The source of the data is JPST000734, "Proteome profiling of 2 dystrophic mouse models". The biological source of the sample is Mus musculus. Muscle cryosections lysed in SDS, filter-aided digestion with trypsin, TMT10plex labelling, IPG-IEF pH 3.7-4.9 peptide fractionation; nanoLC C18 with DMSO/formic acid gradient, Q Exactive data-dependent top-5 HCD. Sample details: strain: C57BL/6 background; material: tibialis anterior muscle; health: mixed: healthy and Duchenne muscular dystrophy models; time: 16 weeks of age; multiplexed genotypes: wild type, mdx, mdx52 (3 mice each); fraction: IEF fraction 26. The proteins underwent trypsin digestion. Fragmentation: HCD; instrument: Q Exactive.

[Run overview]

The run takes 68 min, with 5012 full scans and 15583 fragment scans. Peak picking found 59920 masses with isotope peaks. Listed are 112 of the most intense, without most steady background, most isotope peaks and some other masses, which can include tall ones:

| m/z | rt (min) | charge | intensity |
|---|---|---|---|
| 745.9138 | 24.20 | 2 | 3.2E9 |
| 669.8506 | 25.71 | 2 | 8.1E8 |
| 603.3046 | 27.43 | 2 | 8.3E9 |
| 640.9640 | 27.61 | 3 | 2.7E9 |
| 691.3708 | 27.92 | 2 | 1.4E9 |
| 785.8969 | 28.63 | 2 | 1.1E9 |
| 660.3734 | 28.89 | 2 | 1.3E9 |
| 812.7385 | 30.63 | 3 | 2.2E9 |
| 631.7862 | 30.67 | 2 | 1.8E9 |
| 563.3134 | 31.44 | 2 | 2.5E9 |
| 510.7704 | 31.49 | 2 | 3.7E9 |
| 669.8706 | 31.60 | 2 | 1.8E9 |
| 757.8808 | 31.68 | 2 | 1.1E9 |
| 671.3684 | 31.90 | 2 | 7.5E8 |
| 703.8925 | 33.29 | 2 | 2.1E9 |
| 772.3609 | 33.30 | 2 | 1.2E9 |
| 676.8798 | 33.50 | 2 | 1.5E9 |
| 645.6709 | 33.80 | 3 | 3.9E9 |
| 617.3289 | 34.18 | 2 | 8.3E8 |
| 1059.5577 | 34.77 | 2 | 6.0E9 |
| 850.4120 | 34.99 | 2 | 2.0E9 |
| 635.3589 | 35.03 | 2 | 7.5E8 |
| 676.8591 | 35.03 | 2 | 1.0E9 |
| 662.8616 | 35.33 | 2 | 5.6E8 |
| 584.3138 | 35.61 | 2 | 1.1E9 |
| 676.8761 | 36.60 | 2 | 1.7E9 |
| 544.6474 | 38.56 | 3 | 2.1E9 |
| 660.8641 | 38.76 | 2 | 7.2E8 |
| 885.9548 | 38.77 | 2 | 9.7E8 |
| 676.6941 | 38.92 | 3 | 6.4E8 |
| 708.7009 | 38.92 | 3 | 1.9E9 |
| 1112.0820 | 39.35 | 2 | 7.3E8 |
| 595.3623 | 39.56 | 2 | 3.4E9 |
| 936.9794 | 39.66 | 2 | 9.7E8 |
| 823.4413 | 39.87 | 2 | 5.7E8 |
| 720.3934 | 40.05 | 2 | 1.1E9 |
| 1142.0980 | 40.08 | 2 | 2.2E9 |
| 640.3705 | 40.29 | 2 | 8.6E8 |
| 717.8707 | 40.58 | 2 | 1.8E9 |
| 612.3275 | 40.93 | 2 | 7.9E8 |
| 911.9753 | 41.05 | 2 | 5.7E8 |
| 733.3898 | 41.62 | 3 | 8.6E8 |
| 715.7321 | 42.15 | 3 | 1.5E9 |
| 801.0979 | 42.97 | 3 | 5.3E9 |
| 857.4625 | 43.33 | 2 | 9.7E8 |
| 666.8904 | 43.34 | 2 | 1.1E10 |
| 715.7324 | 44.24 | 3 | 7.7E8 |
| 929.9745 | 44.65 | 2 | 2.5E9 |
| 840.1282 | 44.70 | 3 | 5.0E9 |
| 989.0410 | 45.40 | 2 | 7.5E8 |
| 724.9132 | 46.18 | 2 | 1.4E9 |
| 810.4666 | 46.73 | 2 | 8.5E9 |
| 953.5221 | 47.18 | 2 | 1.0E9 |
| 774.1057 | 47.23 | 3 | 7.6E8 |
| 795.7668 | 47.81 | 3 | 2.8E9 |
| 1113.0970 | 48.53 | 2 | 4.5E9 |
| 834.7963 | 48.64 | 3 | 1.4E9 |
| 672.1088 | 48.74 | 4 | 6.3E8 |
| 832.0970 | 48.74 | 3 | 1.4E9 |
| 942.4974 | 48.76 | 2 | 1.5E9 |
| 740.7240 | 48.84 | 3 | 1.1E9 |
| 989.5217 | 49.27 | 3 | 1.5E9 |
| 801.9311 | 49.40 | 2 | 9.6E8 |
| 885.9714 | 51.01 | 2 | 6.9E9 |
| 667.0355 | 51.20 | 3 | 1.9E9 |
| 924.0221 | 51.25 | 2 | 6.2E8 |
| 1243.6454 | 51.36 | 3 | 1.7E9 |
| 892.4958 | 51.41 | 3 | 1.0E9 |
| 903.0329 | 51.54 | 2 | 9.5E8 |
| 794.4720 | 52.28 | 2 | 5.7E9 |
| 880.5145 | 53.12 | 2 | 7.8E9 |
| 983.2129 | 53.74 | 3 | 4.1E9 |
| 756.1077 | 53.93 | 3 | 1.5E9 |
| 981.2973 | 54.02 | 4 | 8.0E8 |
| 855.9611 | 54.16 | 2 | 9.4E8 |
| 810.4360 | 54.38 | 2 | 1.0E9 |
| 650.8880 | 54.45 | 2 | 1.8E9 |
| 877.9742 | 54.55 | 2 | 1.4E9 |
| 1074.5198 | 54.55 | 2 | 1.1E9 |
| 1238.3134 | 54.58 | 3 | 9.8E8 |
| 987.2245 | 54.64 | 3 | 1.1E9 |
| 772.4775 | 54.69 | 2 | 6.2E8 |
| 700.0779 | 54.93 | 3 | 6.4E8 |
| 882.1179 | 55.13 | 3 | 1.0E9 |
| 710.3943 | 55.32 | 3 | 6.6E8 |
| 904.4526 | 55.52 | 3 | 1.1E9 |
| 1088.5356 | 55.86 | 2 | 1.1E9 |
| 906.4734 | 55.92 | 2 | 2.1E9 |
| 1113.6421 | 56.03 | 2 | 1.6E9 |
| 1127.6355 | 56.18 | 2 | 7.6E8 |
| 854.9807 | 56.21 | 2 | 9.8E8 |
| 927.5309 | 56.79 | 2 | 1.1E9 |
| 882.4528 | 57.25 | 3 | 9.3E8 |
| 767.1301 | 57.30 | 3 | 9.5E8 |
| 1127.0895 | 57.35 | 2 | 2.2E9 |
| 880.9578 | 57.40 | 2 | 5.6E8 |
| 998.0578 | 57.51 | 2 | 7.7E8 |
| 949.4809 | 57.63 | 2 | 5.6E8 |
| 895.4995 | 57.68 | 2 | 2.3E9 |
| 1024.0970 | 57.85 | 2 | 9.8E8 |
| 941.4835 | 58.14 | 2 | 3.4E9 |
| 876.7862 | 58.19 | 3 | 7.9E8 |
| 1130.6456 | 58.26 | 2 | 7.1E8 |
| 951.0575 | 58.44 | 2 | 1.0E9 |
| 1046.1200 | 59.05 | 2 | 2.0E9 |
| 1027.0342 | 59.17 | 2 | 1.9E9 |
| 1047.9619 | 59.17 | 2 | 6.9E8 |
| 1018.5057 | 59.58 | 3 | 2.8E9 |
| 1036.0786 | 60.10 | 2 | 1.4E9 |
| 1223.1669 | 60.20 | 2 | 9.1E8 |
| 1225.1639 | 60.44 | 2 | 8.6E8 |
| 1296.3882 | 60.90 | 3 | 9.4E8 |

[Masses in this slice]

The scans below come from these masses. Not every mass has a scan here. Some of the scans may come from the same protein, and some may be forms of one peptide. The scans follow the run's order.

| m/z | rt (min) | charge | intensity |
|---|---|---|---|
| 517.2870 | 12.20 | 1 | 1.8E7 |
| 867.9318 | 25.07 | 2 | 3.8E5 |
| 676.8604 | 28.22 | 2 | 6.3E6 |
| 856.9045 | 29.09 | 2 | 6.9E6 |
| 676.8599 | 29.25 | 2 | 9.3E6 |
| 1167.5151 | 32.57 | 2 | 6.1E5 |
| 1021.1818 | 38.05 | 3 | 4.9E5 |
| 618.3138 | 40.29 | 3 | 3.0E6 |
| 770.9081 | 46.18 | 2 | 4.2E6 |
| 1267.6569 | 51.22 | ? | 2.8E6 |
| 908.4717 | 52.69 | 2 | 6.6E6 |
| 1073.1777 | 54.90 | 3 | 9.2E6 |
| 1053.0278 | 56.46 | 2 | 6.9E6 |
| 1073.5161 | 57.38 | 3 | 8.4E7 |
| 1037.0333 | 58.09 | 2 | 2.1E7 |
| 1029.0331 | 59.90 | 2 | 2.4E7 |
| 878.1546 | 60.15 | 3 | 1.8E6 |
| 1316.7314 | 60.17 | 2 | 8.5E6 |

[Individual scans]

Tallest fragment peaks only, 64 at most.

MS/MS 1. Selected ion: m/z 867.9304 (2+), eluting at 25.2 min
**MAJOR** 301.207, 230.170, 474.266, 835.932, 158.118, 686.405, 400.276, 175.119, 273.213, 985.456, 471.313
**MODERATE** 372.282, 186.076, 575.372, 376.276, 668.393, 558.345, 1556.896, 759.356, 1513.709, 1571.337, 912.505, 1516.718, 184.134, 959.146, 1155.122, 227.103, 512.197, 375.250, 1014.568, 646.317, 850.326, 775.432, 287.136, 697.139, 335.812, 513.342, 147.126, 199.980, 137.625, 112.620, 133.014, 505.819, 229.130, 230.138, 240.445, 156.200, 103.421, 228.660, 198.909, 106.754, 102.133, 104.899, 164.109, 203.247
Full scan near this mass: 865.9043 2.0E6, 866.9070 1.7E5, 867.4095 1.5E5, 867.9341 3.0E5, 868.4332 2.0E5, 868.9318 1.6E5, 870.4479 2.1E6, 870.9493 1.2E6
Proposed peptides:
#1 (+229.16)-AVASQPESM(+15.99)DAVER (0.99)
Marked peaks: 175.119 = y1; 227.103 = internal PE; 230.170 = whole tag; 273.213 = a1; 287.136 = y2-NH3; 301.207 = b1; 372.282 = a2; 400.276 = b2; 471.313 = b3; 474.266 = y4; 558.345 = b4; 668.393 = b5-H2O; 686.405 = b5; 835.932 = precursor-CH4SO²⁺; 912.505 = b7; 985.456 = y9-CH4SO

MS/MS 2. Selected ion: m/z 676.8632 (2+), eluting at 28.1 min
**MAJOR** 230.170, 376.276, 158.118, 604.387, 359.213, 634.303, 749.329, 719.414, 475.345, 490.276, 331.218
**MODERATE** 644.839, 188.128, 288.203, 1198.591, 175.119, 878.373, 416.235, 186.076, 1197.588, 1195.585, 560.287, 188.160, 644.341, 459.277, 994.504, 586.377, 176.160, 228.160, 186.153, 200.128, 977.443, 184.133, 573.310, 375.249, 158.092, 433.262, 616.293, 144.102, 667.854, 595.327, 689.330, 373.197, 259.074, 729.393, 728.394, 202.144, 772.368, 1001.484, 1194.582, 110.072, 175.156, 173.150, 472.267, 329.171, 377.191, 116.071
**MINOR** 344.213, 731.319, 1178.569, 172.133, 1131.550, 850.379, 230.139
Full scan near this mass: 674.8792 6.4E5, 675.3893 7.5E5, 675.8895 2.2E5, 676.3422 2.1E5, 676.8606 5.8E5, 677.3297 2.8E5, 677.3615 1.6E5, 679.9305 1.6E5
Proposed peptides:
#1 (+229.16)-EEM(+15.99)NEVK(+229.16) (0.30)
Marked peaks: 230.170 = whole tag; 331.218 = a1; 359.213 = b1; 376.276 = y1; 475.345 = y2; 586.377 = y3-H2O; 604.387 = y3; 667.854 = precursor-H2O²⁺; 731.319 = b4-H2O; 749.329 = b4; 850.379 = a5; 878.373 = b5; 977.443 = b6; 994.504 = y6

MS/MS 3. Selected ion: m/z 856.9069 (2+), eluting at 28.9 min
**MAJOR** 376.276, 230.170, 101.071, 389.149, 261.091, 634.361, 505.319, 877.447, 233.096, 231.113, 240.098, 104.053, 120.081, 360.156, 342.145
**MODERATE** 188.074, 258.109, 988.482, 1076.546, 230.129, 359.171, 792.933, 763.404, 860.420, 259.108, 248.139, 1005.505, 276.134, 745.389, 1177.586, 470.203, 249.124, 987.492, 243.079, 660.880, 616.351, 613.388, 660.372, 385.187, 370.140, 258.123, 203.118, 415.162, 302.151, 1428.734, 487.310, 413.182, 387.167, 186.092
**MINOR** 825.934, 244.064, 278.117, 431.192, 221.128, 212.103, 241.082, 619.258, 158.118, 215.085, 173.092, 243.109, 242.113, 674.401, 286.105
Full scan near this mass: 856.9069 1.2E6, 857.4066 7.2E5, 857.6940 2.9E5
Proposed peptides:
#1 MEQFTAQNEEEK(+229.16) (0.99)
Marked peaks: 101.071 = Imm-Q; 104.053 = Imm-M; 120.081 = Imm-F; 173.092 = internal TA; 221.128 = internal FT-CO; 230.170 = whole tag; 231.113 = internal FT-H2O; 233.096 = a2; 240.098 = internal EQ-H2O; 243.079 = b2-H2O; 243.109 = internal QN; 248.139 = internal QF-CO; 249.124 = internal FT; 258.109 = internal EQ; 261.091 = b2; 276.134 = internal QF; 376.276 = y1; 389.149 = b3; 487.310 = y2-H2O; 505.319 = y2; 616.351 = y3-H2O; 619.258 = b5-H2O; 634.361 = y3; 745.389 = y4-H2O; 763.404 = y4; 860.420 = y5-NH3; 877.447 = y5; 987.492 = y6-H2O; 988.482 = y6-NH3; 1005.505 = y6; 1076.546 = y7; 1177.586 = y8

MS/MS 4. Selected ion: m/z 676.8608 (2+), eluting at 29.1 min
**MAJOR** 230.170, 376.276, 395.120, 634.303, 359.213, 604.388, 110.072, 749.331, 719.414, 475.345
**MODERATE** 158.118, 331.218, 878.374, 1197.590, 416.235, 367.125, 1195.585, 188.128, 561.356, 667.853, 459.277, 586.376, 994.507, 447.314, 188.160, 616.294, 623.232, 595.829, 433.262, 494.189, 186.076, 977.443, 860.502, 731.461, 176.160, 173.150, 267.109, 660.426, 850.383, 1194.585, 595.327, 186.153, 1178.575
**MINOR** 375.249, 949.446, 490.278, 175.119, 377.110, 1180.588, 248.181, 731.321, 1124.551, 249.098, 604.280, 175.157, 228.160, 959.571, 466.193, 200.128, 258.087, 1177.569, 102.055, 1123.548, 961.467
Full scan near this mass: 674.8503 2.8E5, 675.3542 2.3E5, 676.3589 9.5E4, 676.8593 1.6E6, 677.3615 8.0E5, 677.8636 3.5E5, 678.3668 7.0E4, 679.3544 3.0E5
Proposed peptides:
#1 (+229.16)-EEM(+15.99)NEVK(+229.16) (0.45)
Marked peaks: 102.055 = Imm-E; 230.170 = whole tag; 331.218 = a1; 359.213 = b1; 376.276 = y1; 475.345 = y2; 586.376 = y3-H2O; 604.388 = y3; 667.853 = precursor-H2O²⁺; 731.321 = b4-H2O; 749.331 = b4; 850.383 = a5; 878.374 = b5; 949.446 = a6; 977.443 = b6; 994.507 = y6

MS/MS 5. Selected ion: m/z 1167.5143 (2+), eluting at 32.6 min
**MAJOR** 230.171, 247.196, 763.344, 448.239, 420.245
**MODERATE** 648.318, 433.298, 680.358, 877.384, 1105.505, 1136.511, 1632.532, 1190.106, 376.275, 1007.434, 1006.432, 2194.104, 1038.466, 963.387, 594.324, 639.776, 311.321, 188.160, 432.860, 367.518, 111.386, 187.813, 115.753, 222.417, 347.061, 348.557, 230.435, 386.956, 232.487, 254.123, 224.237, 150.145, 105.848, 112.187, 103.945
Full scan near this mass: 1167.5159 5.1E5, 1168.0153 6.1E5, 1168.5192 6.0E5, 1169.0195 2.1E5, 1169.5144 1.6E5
Proposed peptides:
#1 (+229.16)-W(+31.99)AEDNEVQNC(+57.02)M(+15.99)SC(+57.02)GK(+229.16) (0.90)
Marked peaks: 230.171 = whole tag; 376.275 = y1; 420.245 = a1; 433.298 = y2; 448.239 = b1; 648.318 = b3; 680.358 = y4; 763.344 = b4; 877.384 = b5; 1006.432 = b6; 1007.434 = b6 M+1; 1105.505 = b7

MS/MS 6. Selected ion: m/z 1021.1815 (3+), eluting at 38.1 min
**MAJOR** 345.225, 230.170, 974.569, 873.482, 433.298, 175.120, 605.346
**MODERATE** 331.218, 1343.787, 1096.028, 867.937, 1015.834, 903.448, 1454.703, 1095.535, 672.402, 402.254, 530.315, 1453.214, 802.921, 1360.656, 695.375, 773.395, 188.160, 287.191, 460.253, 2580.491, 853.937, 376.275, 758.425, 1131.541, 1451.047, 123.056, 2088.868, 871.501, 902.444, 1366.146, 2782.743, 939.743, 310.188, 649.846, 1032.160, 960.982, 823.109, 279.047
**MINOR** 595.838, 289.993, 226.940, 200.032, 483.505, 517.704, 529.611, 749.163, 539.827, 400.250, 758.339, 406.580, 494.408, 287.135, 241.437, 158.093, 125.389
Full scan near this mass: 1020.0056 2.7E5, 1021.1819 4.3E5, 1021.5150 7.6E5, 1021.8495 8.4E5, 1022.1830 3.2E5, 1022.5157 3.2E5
Proposed peptides:
#1 (+229.16)-TAQNEEEK(+229.16)TGGMAGGGPDALQTDGLR (0.90)
Marked peaks: 158.093 = y1-NH3; 175.120 = y1; 230.170 = whole tag; 331.218 = b1; 345.225 = y3; 402.254 = b2; 460.253 = y4; 530.315 = b3; 773.395 = b5; 867.937 = b12²⁺; 873.482 = y8; 902.444 = b6; 903.448 = b13²⁺; 1366.146 = y25²⁺

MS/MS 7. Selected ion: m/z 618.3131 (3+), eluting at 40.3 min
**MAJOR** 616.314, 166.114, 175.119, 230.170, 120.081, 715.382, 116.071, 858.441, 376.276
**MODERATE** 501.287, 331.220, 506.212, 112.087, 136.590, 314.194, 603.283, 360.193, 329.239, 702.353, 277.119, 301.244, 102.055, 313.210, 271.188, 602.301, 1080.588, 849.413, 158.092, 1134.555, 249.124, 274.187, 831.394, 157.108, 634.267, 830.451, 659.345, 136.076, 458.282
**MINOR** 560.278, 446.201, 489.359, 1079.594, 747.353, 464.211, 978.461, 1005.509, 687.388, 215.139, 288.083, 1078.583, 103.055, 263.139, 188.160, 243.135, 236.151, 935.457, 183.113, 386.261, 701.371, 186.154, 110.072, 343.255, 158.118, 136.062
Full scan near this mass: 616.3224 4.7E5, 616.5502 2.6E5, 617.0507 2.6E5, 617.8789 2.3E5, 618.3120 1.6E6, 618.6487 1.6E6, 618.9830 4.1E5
Proposed peptides:
#1 (+229.16)-VGDDVE(+14.02)FEVSSDRR (0.90)
Marked peaks: 102.055 = Imm-E; 112.087 = Imm-R-NH3; 120.081 = Imm-F; 157.108 = y1-H2O; 158.092 = y1-NH3; 166.114 = y2²⁺; 175.119 = y1; 215.139 = internal VE(+14.02)-CO; 230.170 = whole tag; 243.135 = internal VE(+14.02); 249.124 = internal FE-CO; 277.119 = internal FE; 288.083 = internal GDD; 301.244 = a1; 313.210 = y2-H2O; 314.194 = y2-NH3; 329.239 = b1; 331.220 = y2; 360.193 = y6²⁺; 386.261 = b2; 446.201 = internal SSDR; 501.287 = b3; 602.301 = y5-H2O; 603.283 = y5-NH3; 616.314 = b4; 687.388 = a5; 701.371 = y6-H2O; 702.353 = y6-NH3; 715.382 = b5; 830.451 = a6; 831.394 = y7-NH3; 858.441 = b6; 978.461 = y8-NH3; 1005.509 = b7; 1134.555 = b8

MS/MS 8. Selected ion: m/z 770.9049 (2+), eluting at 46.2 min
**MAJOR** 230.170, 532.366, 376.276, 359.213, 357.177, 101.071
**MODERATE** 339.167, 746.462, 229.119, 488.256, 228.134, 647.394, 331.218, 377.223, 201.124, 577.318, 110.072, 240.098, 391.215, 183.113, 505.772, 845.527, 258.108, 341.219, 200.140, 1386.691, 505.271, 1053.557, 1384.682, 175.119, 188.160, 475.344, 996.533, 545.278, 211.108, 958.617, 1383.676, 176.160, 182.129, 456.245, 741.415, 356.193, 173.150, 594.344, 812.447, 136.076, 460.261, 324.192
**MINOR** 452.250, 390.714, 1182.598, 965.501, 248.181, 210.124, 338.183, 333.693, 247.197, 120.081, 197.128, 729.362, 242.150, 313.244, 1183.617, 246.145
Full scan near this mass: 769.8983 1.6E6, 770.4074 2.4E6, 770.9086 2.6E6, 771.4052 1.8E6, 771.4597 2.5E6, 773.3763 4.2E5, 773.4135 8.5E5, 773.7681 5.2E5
Proposed peptides:
#1 (+229.16)-EEGPSAFW(+31.99)K(+229.16) (0.90)
Marked peaks: 120.081 = Imm-F; 230.170 = whole tag; 331.218 = a1; 359.213 = b1; 376.276 = y1; 460.261 = a2; 488.256 = b2; 545.278 = b3; 577.318 = y2-NH3; 594.344 = y2; 729.362 = b5; 741.415 = y3; 812.447 = y4; 996.533 = y6; 1053.557 = y7; 1182.598 = y8

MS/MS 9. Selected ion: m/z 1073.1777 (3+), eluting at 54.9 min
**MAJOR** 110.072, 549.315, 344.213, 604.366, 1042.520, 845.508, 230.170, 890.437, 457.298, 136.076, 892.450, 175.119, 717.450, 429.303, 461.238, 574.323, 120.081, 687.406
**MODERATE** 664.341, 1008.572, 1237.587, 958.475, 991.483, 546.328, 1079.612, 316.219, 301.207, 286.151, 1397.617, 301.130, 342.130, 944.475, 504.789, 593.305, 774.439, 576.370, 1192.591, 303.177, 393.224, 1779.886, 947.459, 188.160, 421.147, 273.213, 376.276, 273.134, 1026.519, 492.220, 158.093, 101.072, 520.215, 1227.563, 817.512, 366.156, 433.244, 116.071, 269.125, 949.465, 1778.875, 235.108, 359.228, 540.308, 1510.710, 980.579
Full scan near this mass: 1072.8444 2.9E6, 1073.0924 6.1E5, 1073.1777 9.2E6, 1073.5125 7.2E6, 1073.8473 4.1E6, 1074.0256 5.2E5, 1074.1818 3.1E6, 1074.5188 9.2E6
Proposed peptides: unidentified

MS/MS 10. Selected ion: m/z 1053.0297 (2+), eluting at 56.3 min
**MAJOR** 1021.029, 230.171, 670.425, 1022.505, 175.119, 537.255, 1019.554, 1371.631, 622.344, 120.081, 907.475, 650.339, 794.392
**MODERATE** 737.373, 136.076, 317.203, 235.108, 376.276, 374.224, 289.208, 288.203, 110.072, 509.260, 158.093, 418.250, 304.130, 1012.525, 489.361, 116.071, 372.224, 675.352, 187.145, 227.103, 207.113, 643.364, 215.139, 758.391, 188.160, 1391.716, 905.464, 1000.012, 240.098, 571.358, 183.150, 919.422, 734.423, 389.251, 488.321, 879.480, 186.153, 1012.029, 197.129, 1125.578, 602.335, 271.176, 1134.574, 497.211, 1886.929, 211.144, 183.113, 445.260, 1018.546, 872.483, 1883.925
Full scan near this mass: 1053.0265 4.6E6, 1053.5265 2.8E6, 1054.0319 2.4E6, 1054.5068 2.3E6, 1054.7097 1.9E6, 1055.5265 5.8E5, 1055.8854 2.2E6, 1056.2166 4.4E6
Proposed peptides:
#1 (+229.16)-SGM(+31.99)ISGLDFSDVM(+15.99)VTIR (0.90)
Marked peaks: 120.081 = Imm-F; 158.093 = y1-NH3; 175.119 = y1; 230.171 = whole tag; 271.176 = y2-NH3; 288.203 = y2; 289.208 = a1; 317.203 = b1; 372.224 = y3-NH3; 374.224 = b2; 389.251 = y3; 488.321 = y4; 509.260 = a3; 537.255 = b3; 571.358 = y5-CH4SO; 622.344 = a4; 650.339 = b4; 670.425 = y6-CH4SO; 734.423 = y6; 737.373 = b5; 794.392 = b6; 872.483 = y8-CH4SO; 879.480 = a7; 907.475 = b7; 1019.554 = y9-CH4SO; 1021.029 = precursor-CH4SO²⁺; 1022.505 = b8; 1134.574 = y10-CH4SO; 1371.631 = b11; 1391.716 = y13-CH4SO

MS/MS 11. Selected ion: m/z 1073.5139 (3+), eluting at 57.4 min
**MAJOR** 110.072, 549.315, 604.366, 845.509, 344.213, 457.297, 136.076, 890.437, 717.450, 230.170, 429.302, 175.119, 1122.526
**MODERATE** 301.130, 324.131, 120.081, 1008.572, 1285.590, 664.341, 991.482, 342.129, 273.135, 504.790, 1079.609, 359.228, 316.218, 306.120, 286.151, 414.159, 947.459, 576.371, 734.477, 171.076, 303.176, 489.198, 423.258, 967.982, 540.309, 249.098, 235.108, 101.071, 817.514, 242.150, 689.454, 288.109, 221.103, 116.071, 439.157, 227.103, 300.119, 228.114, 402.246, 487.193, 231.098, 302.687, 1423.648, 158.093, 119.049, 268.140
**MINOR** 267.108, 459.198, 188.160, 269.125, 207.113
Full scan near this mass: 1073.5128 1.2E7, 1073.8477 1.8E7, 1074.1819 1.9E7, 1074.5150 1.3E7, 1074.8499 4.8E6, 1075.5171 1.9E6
Proposed peptides:
#1 (+229.16)-NIFLQYASTEVDGEHYMTPEDFVQR (0.99)
Marked peaks: 101.071 = Imm-Q; 110.072 = Imm-H; 120.081 = Imm-F; 136.076 = Imm-Y; 158.093 = y1-NH3; 175.119 = y1; 207.113 = internal YA-CO; 227.103 = internal PE; 230.170 = whole tag; 231.098 = internal TE; 235.108 = internal YA; 242.150 = internal LQ; 249.098 = internal EH-H2O; 267.108 = internal EH; 273.135 = internal HY-CO; 286.151 = y2-NH3; 301.130 = internal HY; 303.176 = y2; 306.120 = internal GEH-H2O; 316.218 = a1; 324.131 = internal GEH; 342.129 = internal PED; 344.213 = b1; 402.246 = y3; 429.302 = a2; 439.157 = internal DGEH; 457.297 = b2; 487.193 = internal GEHY; 489.198 = internal PEDF; 549.315 = y4; 576.371 = a3; 604.366 = b3; 664.341 = y5; 689.454 = a4; 717.450 = b4; 817.514 = a5; 845.509 = b5; 890.437 = y7; 991.482 = y8; 1008.572 = b6; 1079.609 = b7; 1122.526 = y9; 1285.590 = y10

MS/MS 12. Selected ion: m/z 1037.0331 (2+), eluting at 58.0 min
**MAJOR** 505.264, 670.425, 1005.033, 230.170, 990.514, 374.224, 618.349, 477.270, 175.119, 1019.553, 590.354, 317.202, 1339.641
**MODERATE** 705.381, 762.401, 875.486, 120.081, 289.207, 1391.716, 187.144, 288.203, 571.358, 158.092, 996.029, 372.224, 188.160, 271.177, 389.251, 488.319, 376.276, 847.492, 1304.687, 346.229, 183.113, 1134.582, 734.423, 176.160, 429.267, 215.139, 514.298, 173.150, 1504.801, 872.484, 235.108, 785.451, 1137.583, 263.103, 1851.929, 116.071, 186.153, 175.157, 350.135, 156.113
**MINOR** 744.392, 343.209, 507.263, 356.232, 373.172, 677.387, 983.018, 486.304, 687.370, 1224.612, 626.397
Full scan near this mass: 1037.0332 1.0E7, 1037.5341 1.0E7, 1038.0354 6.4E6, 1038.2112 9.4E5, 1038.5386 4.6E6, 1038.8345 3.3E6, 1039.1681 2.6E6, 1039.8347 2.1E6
Compared with scan 10, this peptide measures about 31.99 Da lighter. The peaks in common include scan 10's b1, b2, y1, y2, y3, y4 and y6. Shifted by that mass: scan 10's b3 to 505.264, b4 to 618.349, b5 to 705.381, b6 to 762.401, b7 to 875.486.
Proposed peptides:
#1 (+229.16)-SGMISGLDFSDVM(+15.99)VTIR (0.99)
Marked peaks: 120.081 = Imm-F; 158.092 = y1-NH3; 175.119 = y1; 187.144 = internal TI-CO; 215.139 = internal TI; 230.170 = whole tag; 235.108 = internal FS; 263.103 = internal DF; 271.177 = y2-NH3; 288.203 = y2; 289.207 = a1; 317.202 = b1; 346.229 = a2; 350.135 = internal DFS; 372.224 = y3-NH3; 373.172 = internal SGLD; 374.224 = b2; 389.251 = y3; 477.270 = a3; 488.319 = y4; 505.264 = b3; 571.358 = y5-CH4SO; 590.354 = a4; 618.349 = b4; 670.425 = y6-CH4SO; 677.387 = a5; 687.370 = b5-H2O; 705.381 = b5; 734.423 = y6; 744.392 = b6-H2O; 762.401 = b6; 785.451 = y7-CH4SO; 847.492 = a7; 872.484 = y8-CH4SO; 875.486 = b7; 990.514 = b8; 1005.033 = precursor-CH4SO²⁺; 1019.553 = y9-CH4SO; 1134.582 = y10-CH4SO; 1137.583 = b9; 1224.612 = b10; 1304.687 = y12-CH4SO; 1339.641 = b11; 1391.716 = y13-CH4SO; 1504.801 = y14-CH4SO

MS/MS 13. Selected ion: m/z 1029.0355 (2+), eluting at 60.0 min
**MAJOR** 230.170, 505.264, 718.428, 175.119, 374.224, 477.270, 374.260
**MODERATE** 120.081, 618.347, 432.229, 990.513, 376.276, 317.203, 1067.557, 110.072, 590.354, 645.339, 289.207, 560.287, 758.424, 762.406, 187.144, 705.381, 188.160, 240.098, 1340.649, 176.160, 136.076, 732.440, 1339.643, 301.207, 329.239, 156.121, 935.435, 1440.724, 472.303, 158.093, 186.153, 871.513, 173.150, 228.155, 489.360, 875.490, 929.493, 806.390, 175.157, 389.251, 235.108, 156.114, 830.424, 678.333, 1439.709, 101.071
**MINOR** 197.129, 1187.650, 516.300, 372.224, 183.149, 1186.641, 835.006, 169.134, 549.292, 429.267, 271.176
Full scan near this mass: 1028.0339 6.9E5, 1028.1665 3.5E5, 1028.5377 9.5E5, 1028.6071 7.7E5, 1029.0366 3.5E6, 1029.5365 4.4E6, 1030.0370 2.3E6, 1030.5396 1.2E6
Relative to scan 12, the neutral mass is about 16.00 Da lighter. Shared peaks include that scan's b4, b5, b6, b7, b8, b11, y1 and y3. Shifted by that mass: scan 12's y6 to 718.428.
Proposed peptides:
#1 (+229.16)-SGMISGLDFSDVMVTIR (0.99)
Marked peaks: 120.081 = Imm-F; 158.093 = y1-NH3; 175.119 = y1; 230.170 = whole tag; 235.108 = internal FS; 271.176 = y2-NH3; 289.207 = a1; 317.203 = b1; 372.224 = y3-NH3; 374.224 = b2; 389.251 = y3; 477.270 = a3; 505.264 = b3; 590.354 = a4; 618.347 = b4; 705.381 = b5; 718.428 = y6; 762.406 = b6; 875.490 = b7; 990.513 = b8; 1067.557 = y9; 1339.643 = b11; 1340.649 = b11 M+1; 1439.709 = y13; 1440.724 = y13 M+1

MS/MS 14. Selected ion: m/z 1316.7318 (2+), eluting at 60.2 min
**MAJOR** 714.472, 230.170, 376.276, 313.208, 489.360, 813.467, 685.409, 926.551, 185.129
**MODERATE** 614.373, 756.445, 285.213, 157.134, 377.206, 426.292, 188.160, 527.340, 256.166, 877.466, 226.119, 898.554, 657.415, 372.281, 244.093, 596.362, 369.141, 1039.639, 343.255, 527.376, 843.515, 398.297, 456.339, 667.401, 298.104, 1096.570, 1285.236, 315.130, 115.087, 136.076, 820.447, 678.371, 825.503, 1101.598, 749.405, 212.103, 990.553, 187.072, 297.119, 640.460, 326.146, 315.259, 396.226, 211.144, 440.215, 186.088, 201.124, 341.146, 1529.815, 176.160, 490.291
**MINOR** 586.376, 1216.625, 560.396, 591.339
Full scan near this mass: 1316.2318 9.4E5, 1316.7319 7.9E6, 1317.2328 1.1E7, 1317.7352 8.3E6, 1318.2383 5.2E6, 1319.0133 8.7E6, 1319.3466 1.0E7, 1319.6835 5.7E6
Proposed peptides:
#1 (+229.16)-M(+15.99)ITSAAGIISLLDEEEPQLK(+229.16) (0.99)
Marked peaks: 230.170 = whole tag; 376.276 = y1; 377.206 = b1; 426.292 = b2-CH4SO; 489.360 = y2; 490.291 = b2; 527.340 = b3-CH4SO; 591.339 = b3; 614.373 = b4-CH4SO; 678.371 = b4; 685.409 = b5-CH4SO; 714.472 = y4; 749.405 = b5; 756.445 = b6-CH4SO; 813.467 = b7-CH4SO; 820.447 = b6; 825.503 = y5-H2O; 843.515 = y5; 877.466 = b7; 926.551 = b8-CH4SO; 990.553 = b8; 1039.639 = b9-CH4SO; 1101.598 = y7; 1216.625 = y8; 1529.815 = y11

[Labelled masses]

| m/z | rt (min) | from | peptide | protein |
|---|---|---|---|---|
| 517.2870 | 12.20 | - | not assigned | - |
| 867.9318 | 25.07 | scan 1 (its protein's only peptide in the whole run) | (+229.16)-AVASQPESM(+15.99)DAVER | Pank4 (rests on one peptide) |
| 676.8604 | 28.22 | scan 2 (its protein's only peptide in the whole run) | (+229.16)-EEM(+15.99)NEVK(+229.16) (only a guess) | Csgalnact1, if the peptide is right (rests on one peptide) |
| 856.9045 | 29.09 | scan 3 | MEQFTAQNEEEK(+229.16) | Synpo2 |
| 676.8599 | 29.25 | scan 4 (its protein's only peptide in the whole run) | (+229.16)-EEM(+15.99)NEVK(+229.16) (only a guess) | Csgalnact1, if the peptide is right (rests on one peptide) |
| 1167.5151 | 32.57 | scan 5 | (+229.16)-W(+31.99)AEDNEVQNC(+57.02)M(+15.99)SC(+57.02)GK(+229.16) | Eea1 |
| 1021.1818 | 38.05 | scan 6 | (+229.16)-TAQNEEEK(+229.16)TGGMAGGGPDALQTDGLR | Synpo2 |
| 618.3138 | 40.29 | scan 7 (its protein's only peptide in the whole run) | (+229.16)-VGDDVE(+14.02)FEVSSDRR | Csde1 (rests on one peptide) |
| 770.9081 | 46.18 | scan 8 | (+229.16)-EEGPSAFW(+31.99)K(+229.16) | Slc25a12 |
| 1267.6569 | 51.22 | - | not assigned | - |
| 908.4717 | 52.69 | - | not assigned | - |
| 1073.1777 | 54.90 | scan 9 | not assigned | - |
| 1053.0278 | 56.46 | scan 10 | (+229.16)-SGM(+31.99)ISGLDFSDVM(+15.99)VTIR | Slc25a12 |
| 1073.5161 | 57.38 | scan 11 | (+229.16)-NIFLQYASTEVDGEHYMTPEDFVQR | Slc25a12 |
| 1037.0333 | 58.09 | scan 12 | (+229.16)-SGMISGLDFSDVM(+15.99)VTIR | Slc25a12 |
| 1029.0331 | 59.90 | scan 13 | (+229.16)-SGMISGLDFSDVMVTIR | Slc25a12 |
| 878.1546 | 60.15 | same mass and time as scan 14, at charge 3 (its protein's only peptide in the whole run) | (+229.16)-M(+15.99)ITSAAGIISLLDEEEPQLK(+229.16) | Psmd1 (rests on one peptide) |
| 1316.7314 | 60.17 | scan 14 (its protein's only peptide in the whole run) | (+229.16)-M(+15.99)ITSAAGIISLLDEEEPQLK(+229.16) | Psmd1 (rests on one peptide) |

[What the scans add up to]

- Scans 3 and 6: 2 peptides of Synaptopodin-2 (Synpo2, Q91YE8). These scans cover residues 495-524 of its 1087 residues.
- Scans 8, 10, 11, 12 and 13: 3 peptides of Electrogenic aspartate/glutamate antiporter SLC25A12, mitochondrial (Slc25a12, Q8BH59). These scans cover residues 18-42, 174-190 and 570-578 of its 677 residues.